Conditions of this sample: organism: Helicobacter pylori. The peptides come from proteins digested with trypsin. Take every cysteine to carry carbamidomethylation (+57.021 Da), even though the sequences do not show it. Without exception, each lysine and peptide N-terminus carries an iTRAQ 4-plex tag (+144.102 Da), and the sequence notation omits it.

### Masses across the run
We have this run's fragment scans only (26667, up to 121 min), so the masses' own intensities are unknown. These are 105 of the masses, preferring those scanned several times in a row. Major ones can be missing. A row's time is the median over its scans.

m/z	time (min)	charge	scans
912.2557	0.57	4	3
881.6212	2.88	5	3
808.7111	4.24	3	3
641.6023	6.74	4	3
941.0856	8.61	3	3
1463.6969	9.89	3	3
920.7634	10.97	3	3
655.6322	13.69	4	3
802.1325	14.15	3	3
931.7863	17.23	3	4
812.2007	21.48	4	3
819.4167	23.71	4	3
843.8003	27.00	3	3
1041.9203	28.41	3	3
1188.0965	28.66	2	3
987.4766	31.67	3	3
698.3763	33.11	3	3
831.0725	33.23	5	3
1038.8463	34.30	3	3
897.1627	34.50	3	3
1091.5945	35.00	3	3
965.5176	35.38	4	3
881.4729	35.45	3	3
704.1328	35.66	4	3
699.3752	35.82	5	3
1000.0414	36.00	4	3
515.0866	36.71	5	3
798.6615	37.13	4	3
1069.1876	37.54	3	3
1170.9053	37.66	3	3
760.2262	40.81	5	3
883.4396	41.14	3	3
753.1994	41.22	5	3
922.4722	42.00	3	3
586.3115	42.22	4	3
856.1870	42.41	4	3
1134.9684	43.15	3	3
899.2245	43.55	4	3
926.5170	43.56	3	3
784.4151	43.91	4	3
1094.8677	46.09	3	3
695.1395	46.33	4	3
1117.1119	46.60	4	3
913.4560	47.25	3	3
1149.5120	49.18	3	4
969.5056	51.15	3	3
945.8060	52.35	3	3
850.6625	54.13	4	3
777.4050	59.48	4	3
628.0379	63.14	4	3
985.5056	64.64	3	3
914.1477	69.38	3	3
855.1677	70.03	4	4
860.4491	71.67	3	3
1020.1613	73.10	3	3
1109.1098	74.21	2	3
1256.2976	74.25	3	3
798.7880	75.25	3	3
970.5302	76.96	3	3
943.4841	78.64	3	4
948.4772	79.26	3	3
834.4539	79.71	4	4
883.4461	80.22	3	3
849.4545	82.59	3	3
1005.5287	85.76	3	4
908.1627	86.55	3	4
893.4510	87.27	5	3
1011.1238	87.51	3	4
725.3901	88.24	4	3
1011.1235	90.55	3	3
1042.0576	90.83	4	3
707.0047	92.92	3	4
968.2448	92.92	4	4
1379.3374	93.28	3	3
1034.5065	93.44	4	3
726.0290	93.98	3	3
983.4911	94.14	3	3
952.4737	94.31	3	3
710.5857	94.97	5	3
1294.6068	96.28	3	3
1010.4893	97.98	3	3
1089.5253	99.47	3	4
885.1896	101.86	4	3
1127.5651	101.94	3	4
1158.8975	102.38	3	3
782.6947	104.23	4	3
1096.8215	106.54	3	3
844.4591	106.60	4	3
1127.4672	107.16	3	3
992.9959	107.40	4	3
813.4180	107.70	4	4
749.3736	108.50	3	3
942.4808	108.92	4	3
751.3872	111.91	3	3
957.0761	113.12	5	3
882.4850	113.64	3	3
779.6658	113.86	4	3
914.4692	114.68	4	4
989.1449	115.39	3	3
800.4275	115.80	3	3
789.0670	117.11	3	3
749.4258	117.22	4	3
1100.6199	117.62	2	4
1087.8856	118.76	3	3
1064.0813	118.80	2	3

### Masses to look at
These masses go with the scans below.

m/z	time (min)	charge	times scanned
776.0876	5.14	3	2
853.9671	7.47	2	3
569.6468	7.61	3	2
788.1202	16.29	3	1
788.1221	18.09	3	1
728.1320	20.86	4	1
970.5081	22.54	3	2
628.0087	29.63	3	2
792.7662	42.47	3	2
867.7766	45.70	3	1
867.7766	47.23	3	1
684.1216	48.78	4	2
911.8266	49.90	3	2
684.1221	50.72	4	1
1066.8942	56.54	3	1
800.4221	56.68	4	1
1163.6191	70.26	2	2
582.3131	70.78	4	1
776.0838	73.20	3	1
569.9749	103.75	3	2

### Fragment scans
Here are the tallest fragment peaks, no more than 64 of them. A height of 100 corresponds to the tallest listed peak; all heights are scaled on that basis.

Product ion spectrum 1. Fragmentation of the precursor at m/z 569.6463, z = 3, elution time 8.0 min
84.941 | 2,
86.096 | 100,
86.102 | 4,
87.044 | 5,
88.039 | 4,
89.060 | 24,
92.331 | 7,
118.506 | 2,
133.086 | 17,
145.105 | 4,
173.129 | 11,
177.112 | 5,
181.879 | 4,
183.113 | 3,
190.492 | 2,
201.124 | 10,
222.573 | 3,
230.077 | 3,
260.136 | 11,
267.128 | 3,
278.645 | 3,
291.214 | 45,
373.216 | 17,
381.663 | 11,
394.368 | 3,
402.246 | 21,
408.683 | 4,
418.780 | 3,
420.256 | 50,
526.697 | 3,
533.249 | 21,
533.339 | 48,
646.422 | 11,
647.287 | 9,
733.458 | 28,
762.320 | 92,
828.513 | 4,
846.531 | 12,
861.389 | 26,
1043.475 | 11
Sequence: DICNDVLSLLEK (99%)
Marked peaks: imm. L/I at 86.096; imm. D at 88.039; int. LS-CO at 173.129; int. LS-H2O at 183.113; int. LS at 201.124; int. ND at 230.077; b(1) at 260.136; y(1) at 291.214; b(2) at 373.216; y(2)-H2O at 402.246; y(2) at 420.256; b(3) at 533.249; y(3) at 533.339; y(4) at 646.422; b(4) at 647.287; y(5) at 733.458; b(5) at 762.320; y(6) at 846.531; b(6) at 861.389; b(8)-H2O at 1043.475

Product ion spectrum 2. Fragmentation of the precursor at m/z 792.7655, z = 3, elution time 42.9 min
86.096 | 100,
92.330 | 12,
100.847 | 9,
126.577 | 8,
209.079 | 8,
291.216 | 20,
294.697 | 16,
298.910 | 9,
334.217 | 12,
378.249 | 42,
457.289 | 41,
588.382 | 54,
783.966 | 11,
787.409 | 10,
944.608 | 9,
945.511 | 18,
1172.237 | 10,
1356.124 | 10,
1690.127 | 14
Sequence: ALQPIYDLLENCDVPISK (90%)
Marked peaks: imm. L/I at 86.096; y(1) at 291.216; y(4)++ at 294.697; y(2) at 378.249; b(3) at 457.289; y(4) at 588.382; b(7) at 945.511

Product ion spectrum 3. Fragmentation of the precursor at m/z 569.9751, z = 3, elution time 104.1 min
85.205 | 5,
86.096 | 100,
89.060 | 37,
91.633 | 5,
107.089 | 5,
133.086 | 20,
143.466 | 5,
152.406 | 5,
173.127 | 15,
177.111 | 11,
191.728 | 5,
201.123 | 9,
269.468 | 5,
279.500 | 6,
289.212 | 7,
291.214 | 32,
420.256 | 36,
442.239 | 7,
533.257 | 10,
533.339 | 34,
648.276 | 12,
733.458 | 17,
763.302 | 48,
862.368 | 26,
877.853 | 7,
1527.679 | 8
Against scan 1, this peptide measures about 0.99 Da heavier. Shared peaks include that scan's y(1), y(2), y(3) and y(5). Shifted by that mass: scan 1's b(4) to 648.276, b(5) to 763.302, b(6) to 862.368.
Sequence: DICN[+0.9840]DVLSLLEK (98%)
Marked peaks: imm. L/I at 86.096; int. LS-CO at 173.127; int. LS at 201.123; y(1) at 291.214; y(2) at 420.256; y(3) at 533.339; b(4) at 648.276; y(5) at 733.458; b(5) at 763.302; b(6) at 862.368

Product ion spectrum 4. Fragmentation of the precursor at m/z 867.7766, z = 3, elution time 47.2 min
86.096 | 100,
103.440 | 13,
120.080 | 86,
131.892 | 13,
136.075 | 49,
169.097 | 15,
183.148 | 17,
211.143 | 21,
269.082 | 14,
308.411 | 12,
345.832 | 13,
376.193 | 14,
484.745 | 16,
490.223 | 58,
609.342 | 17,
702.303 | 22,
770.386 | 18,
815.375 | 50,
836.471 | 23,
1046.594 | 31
Sequence: TEDPDLPAFYFDPLINPISHR (90%)
Marked peaks: imm. L/I at 86.096; imm. F at 120.080; imm. Y at 136.075; int. PA at 169.097; int. LP-CO at 183.148; int. LP at 211.143; b(3) at 490.223; y(5) at 609.342; b(5) at 702.303; b(6) at 815.375; y(7) at 836.471; y(9) at 1046.594

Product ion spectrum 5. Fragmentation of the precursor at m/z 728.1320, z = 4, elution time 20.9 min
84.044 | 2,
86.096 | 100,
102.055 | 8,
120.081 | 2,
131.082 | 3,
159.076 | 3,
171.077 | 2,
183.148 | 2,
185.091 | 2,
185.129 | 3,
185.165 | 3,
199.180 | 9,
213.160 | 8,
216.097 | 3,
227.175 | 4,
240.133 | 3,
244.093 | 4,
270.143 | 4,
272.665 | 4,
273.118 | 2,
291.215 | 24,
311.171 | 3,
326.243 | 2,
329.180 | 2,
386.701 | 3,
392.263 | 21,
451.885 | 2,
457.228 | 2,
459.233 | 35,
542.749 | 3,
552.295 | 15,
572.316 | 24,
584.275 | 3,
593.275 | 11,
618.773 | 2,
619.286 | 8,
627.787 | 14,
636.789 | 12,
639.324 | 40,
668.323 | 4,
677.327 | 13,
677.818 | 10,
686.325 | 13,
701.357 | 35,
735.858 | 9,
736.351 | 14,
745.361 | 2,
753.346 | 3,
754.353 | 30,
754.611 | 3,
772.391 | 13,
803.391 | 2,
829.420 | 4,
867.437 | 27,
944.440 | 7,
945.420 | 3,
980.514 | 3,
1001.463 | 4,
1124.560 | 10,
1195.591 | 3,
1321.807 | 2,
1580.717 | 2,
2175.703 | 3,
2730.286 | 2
Sequence: AQDIEAGDGTTSVVIIAGSLLDSCTK (99%)
Marked peaks: imm. E-H2O at 84.044; imm. L/I at 86.096; imm. E at 102.055; int. GT-CO at 131.082; int. GT at 159.076; int. IA at 185.129; int. VI-CO at 185.165; int. II-CO at 199.180; int. VI at 213.160; int. AGS at 216.097; int. II at 227.175; int. QD at 244.093; y(1) at 291.215; int. VII at 326.243; int. IAGS at 329.180; y(2) at 392.263; b(3) at 459.233; y(3) at 552.295; b(4) at 572.316; y(4) at 639.324; b(5) at 701.357; y(5)-H2O at 736.351; y(5) at 754.353; b(6) at 772.391; b(7) at 829.420; y(6) at 867.437; b(8) at 944.440; y(7) at 980.514; b(9) at 1001.463; y(9) at 1124.560; y(10) at 1195.591

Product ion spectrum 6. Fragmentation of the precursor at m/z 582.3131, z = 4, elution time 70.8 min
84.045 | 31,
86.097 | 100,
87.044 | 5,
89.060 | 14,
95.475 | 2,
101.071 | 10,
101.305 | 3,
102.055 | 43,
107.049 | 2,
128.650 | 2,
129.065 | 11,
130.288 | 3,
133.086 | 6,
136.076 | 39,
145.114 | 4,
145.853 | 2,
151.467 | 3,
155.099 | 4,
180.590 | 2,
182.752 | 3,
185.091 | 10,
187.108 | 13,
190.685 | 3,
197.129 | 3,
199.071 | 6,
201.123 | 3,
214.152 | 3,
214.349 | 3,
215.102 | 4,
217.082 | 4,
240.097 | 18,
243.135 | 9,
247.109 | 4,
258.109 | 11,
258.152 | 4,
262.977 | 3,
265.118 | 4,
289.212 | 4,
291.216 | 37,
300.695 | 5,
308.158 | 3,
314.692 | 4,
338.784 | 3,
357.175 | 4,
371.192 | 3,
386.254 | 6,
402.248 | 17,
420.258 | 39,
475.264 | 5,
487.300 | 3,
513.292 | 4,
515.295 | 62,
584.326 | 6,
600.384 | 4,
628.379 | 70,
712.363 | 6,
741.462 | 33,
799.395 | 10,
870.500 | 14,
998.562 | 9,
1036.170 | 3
Sequence: IQEIIEQLDVTTSEYEK (99%)
Marked peaks: imm. E-H2O at 84.045; imm. L/I at 86.097; imm. Q at 101.071; imm. E at 102.055; imm. Y at 136.076; int. DV-CO at 187.108; int. SE-H2O at 199.071; int. VT at 201.123; int. DV at 215.102; int. SE at 217.082; int. QE-H2O at 240.097; int. EI at 243.135; int. QE at 258.109; y(1) at 291.216; int. QLD at 357.175; int. QEI at 371.192; b(2) at 386.254; y(2)-H2O at 402.248; y(2) at 420.258; a(3) at 487.300; b(3) at 515.295; a(4) at 600.384; b(4) at 628.379; y(4) at 712.363; b(5) at 741.462; y(5) at 799.395; b(6) at 870.500; b(7) at 998.562

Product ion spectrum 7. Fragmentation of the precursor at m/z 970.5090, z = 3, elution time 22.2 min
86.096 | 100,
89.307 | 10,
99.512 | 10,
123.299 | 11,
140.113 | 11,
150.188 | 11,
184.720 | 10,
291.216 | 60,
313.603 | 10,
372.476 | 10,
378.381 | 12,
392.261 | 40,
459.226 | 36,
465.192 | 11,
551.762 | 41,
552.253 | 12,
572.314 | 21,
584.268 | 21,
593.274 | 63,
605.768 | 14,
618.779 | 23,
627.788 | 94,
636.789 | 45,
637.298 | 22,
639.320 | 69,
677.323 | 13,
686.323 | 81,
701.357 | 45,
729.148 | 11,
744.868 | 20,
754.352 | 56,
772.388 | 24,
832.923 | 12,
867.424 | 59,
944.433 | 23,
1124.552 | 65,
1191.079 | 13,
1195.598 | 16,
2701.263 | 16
The same neutral mass as scan 5, in a different charge state. Shared peaks include that scan's b(8), y(1), y(2), y(4), y(5), y(6), y(9) and y(10).
Sequence: AQDIEAGDGTTSVVIIAGSLLDSCTK (90%)
Marked peaks: imm. L/I at 86.096; y(1) at 291.216; y(2) at 392.261; b(3) at 459.226; b(4) at 572.314; y(4) at 639.320; b(5) at 701.357; y(5) at 754.352; b(6) at 772.388; y(6) at 867.424; b(8) at 944.433; y(9) at 1124.552; y(10) at 1195.598

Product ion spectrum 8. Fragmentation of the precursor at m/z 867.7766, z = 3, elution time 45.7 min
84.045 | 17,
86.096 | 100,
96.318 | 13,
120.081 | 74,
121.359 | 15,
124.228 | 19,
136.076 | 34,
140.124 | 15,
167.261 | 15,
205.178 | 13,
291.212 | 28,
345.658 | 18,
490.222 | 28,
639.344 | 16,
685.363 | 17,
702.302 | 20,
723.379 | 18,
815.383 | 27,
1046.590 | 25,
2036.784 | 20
Same precursor as scan 4, but 2 min earlier. Recurring here: that scan's b(3), b(5) and b(6).
Sequence: TEDPDLPAFYFDPLINPISHR (60%)
Marked peaks: imm. E-H2O at 84.045; imm. L/I at 86.096; imm. F at 120.081; imm. Y at 136.076; b(3) at 490.222; b(5) at 702.302; y(6) at 723.379; b(6) at 815.383

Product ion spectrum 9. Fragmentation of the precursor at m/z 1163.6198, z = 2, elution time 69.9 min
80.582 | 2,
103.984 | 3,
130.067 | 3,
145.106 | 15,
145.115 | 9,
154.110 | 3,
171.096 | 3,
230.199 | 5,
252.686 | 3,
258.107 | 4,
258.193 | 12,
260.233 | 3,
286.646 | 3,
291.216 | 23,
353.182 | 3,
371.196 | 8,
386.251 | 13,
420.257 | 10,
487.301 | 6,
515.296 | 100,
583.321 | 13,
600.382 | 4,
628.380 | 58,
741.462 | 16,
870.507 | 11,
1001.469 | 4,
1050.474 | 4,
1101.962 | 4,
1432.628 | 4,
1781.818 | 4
The same neutral mass as scan 6, at another charge. The peaks in common include that scan's b(2), b(3), b(4), b(5), b(6), y(1) and y(2).
Sequence: IQEIIEQLDVTTSEYEK (99%)
Marked peaks: a(1) at 230.199; int. QE at 258.107; b(1) at 258.193; y(1) at 291.216; b(2) at 386.251; y(2) at 420.257; a(3) at 487.301; b(3) at 515.296; y(3) at 583.321; a(4) at 600.382; b(4) at 628.380; b(5) at 741.462; b(6) at 870.507

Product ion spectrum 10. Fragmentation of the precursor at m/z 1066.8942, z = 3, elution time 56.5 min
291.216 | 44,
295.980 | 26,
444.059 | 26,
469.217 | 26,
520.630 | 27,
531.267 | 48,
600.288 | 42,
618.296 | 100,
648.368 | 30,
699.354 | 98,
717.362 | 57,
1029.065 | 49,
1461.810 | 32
Sequence: WAESVPEEAPGFSNTSLIILHQLEDK (60%)
Marked peaks: y(1) at 291.216; b(3) at 531.267; b(4)-H2O at 600.288; b(4) at 618.296; y(4) at 648.368; b(5)-H2O at 699.354; b(5) at 717.362

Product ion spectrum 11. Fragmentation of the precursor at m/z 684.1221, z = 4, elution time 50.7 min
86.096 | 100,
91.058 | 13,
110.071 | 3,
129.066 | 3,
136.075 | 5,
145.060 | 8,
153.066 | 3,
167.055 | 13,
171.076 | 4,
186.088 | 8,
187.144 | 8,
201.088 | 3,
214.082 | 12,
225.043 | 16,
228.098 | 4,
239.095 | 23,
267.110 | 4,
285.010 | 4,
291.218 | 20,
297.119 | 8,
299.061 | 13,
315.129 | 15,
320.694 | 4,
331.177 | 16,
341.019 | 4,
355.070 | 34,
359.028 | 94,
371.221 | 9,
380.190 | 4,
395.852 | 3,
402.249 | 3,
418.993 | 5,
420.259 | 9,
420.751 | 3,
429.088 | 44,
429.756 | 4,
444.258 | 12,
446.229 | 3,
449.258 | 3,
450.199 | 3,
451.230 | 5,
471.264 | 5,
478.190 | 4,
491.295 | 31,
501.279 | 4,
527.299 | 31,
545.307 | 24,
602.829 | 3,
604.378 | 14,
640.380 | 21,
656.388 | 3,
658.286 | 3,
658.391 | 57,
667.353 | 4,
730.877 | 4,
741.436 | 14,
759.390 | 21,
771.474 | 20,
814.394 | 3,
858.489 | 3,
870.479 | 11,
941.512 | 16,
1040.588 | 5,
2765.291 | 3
Sequence: ADITLISGSTLGGAEYVAEHLAEK (99%)
Marked peaks: imm. L/I at 86.096; imm. H at 110.071; int. GA at 129.066; imm. Y at 136.075; int. SG at 145.060; int. GGA at 186.088; int. AE at 201.088; int. EH at 267.110; y(1) at 291.218; int. GGAE at 315.129; b(2) at 331.177; y(5)++ at 371.221; y(2)-H2O at 402.249; y(2) at 420.259; b(3) at 444.258; int. AEHL at 451.230; y(7)++ at 471.264; y(3) at 491.295; b(4)-H2O at 527.299; b(4) at 545.307; y(4) at 604.378; b(5)-H2O at 640.380; b(5) at 658.391; y(12)++ at 730.877; y(5) at 741.436; y(13)++ at 759.390; b(6) at 771.474; y(6) at 870.479; y(7) at 941.512; y(8) at 1040.588

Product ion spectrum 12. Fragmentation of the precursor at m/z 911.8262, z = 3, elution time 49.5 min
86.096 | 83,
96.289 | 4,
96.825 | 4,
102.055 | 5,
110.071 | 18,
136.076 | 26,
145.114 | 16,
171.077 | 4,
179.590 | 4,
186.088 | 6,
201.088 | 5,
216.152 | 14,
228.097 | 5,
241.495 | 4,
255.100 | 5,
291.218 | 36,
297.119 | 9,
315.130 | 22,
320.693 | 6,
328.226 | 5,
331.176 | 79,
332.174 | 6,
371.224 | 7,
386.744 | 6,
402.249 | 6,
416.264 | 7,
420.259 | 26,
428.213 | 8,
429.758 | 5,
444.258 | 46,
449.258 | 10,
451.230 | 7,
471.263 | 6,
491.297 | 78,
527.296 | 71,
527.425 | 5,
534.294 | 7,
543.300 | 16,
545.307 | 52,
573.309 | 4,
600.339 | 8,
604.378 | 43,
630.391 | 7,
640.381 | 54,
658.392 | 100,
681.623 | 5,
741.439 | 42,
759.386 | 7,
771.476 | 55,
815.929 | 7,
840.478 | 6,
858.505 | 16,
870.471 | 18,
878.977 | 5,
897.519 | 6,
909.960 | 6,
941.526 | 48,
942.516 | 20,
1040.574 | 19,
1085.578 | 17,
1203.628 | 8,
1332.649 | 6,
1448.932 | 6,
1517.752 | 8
The same neutral mass as scan 11, at another charge. Recurring here: that scan's y(4), y(5), y(5)++, y(6), y(7), y(7)++, y(8) and y(13)++.
Sequence: ADITLISGSTLGGAEYVAEHLAEK (99%)
Marked peaks: imm. L/I at 86.096; imm. E at 102.055; imm. H at 110.071; imm. Y at 136.076; int. GGA at 186.088; int. AE at 201.088; y(1) at 291.218; int. GGAE at 315.130; int. ITL at 328.226; b(2) at 331.176; y(5)++ at 371.224; y(2)-H2O at 402.249; a(3) at 416.264; y(2) at 420.259; b(3) at 444.258; int. AEHL at 451.230; y(7)++ at 471.263; y(3) at 491.297; b(4)-H2O at 527.296; b(4) at 545.307; y(4) at 604.378; a(5) at 630.391; b(5)-H2O at 640.381; b(5) at 658.392; y(5) at 741.439; y(13)++ at 759.386; b(6) at 771.476; y(14)++ at 815.929; b(7) at 858.505; y(6) at 870.471; b(8)-H2O at 897.519; y(16)++ at 909.960; y(7) at 941.526; y(8) at 1040.574; b(10)-H2O at 1085.578; y(9) at 1203.628; y(13) at 1517.752

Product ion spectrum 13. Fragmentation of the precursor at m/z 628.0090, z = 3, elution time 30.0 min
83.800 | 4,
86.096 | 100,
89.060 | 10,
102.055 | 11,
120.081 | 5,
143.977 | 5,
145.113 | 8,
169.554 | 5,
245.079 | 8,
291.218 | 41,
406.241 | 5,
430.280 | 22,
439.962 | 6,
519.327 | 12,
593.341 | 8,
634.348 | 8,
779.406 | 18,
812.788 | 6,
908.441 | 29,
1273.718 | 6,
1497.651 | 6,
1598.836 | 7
Sequence: ITAYADELLNDLDK (99%)
Marked peaks: imm. L/I at 86.096; imm. E at 102.055; int. DE at 245.079; y(1) at 291.218; y(2) at 406.241; b(3) at 430.280; y(3) at 519.327; b(4) at 593.341; y(4) at 634.348; b(6) at 779.406; b(7) at 908.441

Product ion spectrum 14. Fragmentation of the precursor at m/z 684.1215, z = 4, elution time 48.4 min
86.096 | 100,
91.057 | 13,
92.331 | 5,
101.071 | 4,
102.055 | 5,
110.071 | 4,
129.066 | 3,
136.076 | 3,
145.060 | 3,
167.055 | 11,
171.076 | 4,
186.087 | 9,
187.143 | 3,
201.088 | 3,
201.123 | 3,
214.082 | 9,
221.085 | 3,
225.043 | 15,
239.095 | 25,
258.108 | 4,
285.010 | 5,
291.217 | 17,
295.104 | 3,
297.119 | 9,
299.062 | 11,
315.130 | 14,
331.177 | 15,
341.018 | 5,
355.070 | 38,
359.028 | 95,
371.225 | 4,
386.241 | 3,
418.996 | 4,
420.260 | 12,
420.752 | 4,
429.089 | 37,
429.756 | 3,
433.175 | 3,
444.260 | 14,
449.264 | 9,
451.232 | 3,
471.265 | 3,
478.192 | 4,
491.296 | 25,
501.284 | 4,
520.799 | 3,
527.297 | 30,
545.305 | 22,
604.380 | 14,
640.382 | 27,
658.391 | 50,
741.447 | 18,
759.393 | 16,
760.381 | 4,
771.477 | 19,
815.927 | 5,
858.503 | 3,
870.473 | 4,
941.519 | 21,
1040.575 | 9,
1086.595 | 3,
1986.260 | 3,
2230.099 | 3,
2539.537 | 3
The same neutral mass as scan 12, in a different charge state. The peaks in common include scan 12's y(5), y(5)++, y(6), y(7), y(7)++, y(8), y(13)++ and y(14)++.
Sequence: ADITLISGSTLGGAEYVAEHLAEK (99%)
Marked peaks: imm. L/I at 86.096; int. GA-CO at 101.071; imm. E at 102.055; imm. H at 110.071; int. GA at 129.066; imm. Y at 136.076; int. SG at 145.060; int. GGA at 186.087; int. AE at 201.088; int. IS at 201.123; int. GAE at 258.108; y(1) at 291.217; int. GGAE at 315.130; b(2) at 331.177; y(5)++ at 371.225; y(2) at 420.260; b(3) at 444.260; int. AEHL at 451.232; y(7)++ at 471.265; y(3) at 491.296; y(8)++ at 520.799; b(4)-H2O at 527.297; b(4) at 545.305; y(4) at 604.380; b(5)-H2O at 640.382; b(5) at 658.391; y(5) at 741.447; y(13)++ at 759.393; b(6) at 771.477; y(14)++ at 815.927; b(7) at 858.503; y(6) at 870.473; y(7) at 941.519; y(8) at 1040.575

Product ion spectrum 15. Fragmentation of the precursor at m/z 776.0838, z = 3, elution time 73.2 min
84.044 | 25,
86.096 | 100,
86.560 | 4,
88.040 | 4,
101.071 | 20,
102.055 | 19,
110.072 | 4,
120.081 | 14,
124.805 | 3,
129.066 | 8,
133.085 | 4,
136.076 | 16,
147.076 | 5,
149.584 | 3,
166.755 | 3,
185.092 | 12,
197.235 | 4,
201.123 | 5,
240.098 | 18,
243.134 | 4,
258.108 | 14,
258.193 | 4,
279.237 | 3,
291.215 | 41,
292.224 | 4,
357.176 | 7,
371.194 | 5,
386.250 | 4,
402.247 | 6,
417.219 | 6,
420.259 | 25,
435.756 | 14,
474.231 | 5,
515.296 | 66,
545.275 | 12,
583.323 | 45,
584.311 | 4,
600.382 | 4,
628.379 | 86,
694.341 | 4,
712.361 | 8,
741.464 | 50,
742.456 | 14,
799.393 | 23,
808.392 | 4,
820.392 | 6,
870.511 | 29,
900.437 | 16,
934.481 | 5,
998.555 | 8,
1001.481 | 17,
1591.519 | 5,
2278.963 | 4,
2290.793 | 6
Same neutral mass as scan 9, in a different charge state, but 3 min later. Recurring here: scan 9's b(2), b(3), b(4), b(5), b(6), y(1), y(2) and y(3).
Sequence: IQEIIEQLDVTTSEYEK (99%)
Marked peaks: imm. E-H2O at 84.044; imm. L/I at 86.096; imm. D at 88.040; imm. Q at 101.071; imm. E at 102.055; imm. Y at 136.076; int. VT at 201.123; int. QE-H2O at 240.098; int. EI at 243.134; int. QE at 258.108; b(1) at 258.193; y(1) at 291.215; int. QLD at 357.176; int. QEI at 371.194; b(2) at 386.250; y(2)-H2O at 402.247; y(2) at 420.259; b(3) at 515.296; y(3) at 583.323; a(4) at 600.382; b(4) at 628.379; y(4)-H2O at 694.341; y(4) at 712.361; b(5) at 741.464; y(5) at 799.393; b(6) at 870.511; y(6) at 900.437; b(7) at 998.555; y(7) at 1001.481

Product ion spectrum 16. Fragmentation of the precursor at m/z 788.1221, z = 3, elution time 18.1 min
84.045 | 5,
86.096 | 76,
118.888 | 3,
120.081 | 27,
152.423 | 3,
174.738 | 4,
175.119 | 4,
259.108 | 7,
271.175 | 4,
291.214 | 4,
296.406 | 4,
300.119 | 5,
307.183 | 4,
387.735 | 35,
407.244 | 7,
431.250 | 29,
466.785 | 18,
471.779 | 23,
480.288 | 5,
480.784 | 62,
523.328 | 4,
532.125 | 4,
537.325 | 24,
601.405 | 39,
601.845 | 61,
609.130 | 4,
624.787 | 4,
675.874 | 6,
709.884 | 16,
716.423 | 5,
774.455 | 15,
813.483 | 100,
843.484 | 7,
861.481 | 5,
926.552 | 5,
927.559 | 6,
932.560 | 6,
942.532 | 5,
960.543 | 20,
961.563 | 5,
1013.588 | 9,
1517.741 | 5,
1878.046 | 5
Sequence: EKLDSVIEFSIPDSLLIR (99%)
Marked peaks: imm. E-H2O at 84.045; imm. L/I at 86.096; imm. F at 120.081; y(1) at 175.119; y(2)-NH3 at 271.175; int. PDS at 300.119; b(4)++ at 387.735; y(7)++ at 407.244; b(5)++ at 431.250; b(6)-H2O++ at 471.779; b(6)++ at 480.784; b(7)++ at 537.325; y(5) at 601.405; b(8)++ at 601.845; b(10)-H2O++ at 709.884; y(6) at 716.423; b(4) at 774.455; y(7) at 813.483; b(5)-H2O at 843.484; b(5) at 861.481; y(8) at 926.552; y(8) 13C at 927.559; a(6) at 932.560; b(6)-H2O at 942.532; b(6) at 960.543; y(9) at 1013.588

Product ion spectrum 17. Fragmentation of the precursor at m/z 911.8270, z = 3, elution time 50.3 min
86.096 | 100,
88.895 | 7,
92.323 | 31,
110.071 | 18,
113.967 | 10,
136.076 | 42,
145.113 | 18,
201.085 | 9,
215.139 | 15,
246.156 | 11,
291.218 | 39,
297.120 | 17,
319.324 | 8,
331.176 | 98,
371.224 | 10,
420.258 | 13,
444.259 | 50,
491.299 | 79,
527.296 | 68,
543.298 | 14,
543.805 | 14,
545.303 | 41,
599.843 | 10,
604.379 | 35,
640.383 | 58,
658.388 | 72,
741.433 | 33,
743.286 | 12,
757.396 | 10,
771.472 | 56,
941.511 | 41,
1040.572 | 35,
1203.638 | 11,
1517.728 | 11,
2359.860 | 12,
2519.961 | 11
Same neutral mass as scan 11, at another charge and at about the same time. Shared peaks include scan 11's y(1), y(2), y(3), y(4), y(5), y(5)++, y(7) and y(8).
Sequence: ADITLISGSTLGGAEYVAEHLAEK (99%)
Marked peaks: imm. L/I at 86.096; imm. H at 110.071; imm. Y at 136.076; int. AE at 201.085; int. IT at 215.139; y(1) at 291.218; b(2) at 331.176; y(5)++ at 371.224; y(2) at 420.258; b(3) at 444.259; y(3) at 491.299; b(4)-H2O at 527.296; b(4) at 545.303; y(4) at 604.379; b(5)-H2O at 640.383; b(5) at 658.388; y(5) at 741.433; b(6) at 771.472; y(7) at 941.511; y(8) at 1040.572; y(9) at 1203.638

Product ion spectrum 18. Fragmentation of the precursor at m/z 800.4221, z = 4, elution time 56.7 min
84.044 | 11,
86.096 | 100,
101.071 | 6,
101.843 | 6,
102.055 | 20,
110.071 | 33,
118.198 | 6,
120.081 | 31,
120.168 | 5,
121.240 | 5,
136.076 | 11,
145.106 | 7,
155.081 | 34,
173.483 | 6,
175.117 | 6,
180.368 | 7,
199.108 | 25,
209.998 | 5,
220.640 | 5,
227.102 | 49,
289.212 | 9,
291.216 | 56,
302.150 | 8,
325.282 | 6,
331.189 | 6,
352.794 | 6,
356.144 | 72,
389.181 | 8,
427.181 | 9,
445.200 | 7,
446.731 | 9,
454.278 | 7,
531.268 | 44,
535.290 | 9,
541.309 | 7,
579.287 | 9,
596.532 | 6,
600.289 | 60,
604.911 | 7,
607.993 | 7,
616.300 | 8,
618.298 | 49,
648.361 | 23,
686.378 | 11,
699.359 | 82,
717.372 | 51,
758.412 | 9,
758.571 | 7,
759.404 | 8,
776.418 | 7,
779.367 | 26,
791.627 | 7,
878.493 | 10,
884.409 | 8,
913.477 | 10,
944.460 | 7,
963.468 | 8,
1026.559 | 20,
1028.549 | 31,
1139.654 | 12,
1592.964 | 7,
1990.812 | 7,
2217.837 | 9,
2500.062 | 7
Sequence: WAESVPEEAPGFSNTSLIILHQLEDK (90%)
Marked peaks: imm. E-H2O at 84.044; imm. L/I at 86.096; imm. Q at 101.071; imm. E at 102.055; imm. H at 110.071; imm. F at 120.081; int. PG at 155.081; int. PE-CO at 199.108; int. PE at 227.102; y(1) at 291.216; int. PGF at 302.150; b(1) at 331.189; int. PEE at 356.144; int. PGFS at 389.181; int. PEEA at 427.181; b(3) at 531.268; y(3) at 535.290; b(4)-H2O at 600.289; b(4) at 618.298; y(4) at 648.361; b(5)-H2O at 699.359; b(5) at 717.372; y(5)-H2O at 758.412; y(5)-NH3 at 759.404; y(5) at 776.418; y(6) at 913.477; y(7) at 1026.559; y(17)++ at 1028.549; y(8) at 1139.654

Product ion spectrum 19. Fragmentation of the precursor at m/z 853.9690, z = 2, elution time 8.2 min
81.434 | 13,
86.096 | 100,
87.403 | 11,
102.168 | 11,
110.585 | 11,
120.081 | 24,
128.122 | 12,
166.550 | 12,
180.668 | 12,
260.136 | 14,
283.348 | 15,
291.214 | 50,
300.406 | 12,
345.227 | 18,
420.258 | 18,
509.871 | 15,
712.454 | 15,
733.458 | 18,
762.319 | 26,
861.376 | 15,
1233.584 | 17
Same neutral mass as scan 1, in a different charge state and at about the same time. The peaks in common include scan 1's b(1), b(5), y(1), y(2) and y(5).
Sequence: DICNDVLSLLEK (99%)
Marked peaks: imm. L/I at 86.096; b(1) at 260.136; y(1) at 291.214; a(2) at 345.227; y(2) at 420.258; y(5) at 733.458; b(5) at 762.319

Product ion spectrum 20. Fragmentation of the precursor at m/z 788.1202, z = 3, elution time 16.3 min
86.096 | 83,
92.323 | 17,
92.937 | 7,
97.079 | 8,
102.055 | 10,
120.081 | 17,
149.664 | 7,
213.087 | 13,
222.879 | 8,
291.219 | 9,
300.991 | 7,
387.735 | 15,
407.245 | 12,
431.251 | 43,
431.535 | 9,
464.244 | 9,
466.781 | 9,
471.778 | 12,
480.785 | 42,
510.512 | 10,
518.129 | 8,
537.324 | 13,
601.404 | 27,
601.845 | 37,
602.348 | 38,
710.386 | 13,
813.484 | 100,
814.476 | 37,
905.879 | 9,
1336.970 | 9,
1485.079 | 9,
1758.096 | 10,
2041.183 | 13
The same precursor as scan 16, but 2 min earlier. Recurring here: scan 16's b(4)++, b(5)++, b(6)++, b(7)++, b(8)++, y(5), y(7) and y(7)++.
Sequence: EKLDSVIEFSIPDSLLIR (90%)
Marked peaks: imm. L/I at 86.096; imm. E at 102.055; imm. F at 120.081; int. PD at 213.087; b(4)++ at 387.735; y(7)++ at 407.245; b(5)++ at 431.251; b(6)-H2O++ at 471.778; b(6)++ at 480.785; b(7)++ at 537.324; y(5) at 601.404; b(8)++ at 601.845; b(8)++ 13C at 602.348; b(10)-NH3++ at 710.386; y(7) at 813.484

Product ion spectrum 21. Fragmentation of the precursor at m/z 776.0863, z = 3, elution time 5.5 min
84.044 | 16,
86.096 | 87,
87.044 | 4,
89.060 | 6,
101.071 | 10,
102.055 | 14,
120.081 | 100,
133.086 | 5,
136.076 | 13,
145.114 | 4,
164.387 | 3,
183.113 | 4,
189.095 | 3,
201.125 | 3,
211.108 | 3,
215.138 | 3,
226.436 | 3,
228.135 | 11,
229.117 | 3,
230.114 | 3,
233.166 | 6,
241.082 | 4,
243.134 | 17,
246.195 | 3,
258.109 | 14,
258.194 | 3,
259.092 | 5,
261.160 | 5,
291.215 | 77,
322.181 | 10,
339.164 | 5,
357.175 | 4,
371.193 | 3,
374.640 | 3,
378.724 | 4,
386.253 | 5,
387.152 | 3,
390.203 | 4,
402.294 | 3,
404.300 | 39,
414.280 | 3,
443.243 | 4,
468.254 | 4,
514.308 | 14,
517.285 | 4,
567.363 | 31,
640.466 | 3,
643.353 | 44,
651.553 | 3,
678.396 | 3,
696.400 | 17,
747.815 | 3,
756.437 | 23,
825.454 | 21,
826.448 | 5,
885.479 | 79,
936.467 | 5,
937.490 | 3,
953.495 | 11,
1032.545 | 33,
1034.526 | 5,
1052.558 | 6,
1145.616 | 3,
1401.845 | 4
Sequence: LQQELEFLEVQEEYIK (99%)
Marked peaks: imm. E-H2O at 84.044; imm. L/I at 86.096; imm. Q at 101.071; imm. E at 102.055; imm. F at 120.081; imm. Y at 136.076; int. EV-CO at 201.125; int. EV-H2O at 211.108; int. EL-CO at 215.138; int. VQ at 228.135; int. EV at 229.117; int. QE-CO at 230.114; int. FL-CO at 233.166; int. EE-H2O at 241.082; int. EL at 243.134; int. QE at 258.109; b(1) at 258.194; int. EE at 259.092; int. FL at 261.160; y(1) at 291.215; int. EVQ-H2O at 339.164; int. EVQ at 357.175; int. QEL at 371.193; b(2) at 386.253; int. QEE at 387.152; int. LEF at 390.203; y(2) at 404.300; y(6)-H2O++ at 468.254; b(3) at 514.308; y(3) at 567.363; b(4) at 643.353; y(4)-H2O at 678.396; y(4) at 696.400; b(5) at 756.437; y(5) at 825.454; b(6) at 885.479; y(6) at 953.495; b(7) at 1032.545

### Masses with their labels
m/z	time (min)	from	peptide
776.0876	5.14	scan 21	LQQELEFLEVQEEYIK
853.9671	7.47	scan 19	DICNDVLSLLEK
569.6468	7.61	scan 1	DICNDVLSLLEK
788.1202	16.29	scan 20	EKLDSVIEFSIPDSLLIR
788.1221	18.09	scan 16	EKLDSVIEFSIPDSLLIR
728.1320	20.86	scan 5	AQDIEAGDGTTSVVIIAGSLLDSCTK
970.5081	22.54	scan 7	AQDIEAGDGTTSVVIIAGSLLDSCTK
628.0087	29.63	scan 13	ITAYADELLNDLDK
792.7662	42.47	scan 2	ALQPIYDLLENCDVPISK
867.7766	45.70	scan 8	TEDPDLPAFYFDPLINPISHR (uncertain)
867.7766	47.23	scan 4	TEDPDLPAFYFDPLINPISHR
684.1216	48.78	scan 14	ADITLISGSTLGGAEYVAEHLAEK
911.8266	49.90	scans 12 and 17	ADITLISGSTLGGAEYVAEHLAEK
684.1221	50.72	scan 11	ADITLISGSTLGGAEYVAEHLAEK
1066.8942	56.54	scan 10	WAESVPEEAPGFSNTSLIILHQLEDK (uncertain)
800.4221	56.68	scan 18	WAESVPEEAPGFSNTSLIILHQLEDK
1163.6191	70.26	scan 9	IQEIIEQLDVTTSEYEK
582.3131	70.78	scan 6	IQEIIEQLDVTTSEYEK
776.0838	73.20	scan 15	IQEIIEQLDVTTSEYEK
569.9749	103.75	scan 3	DICN[+0.9840]DVLSLLEK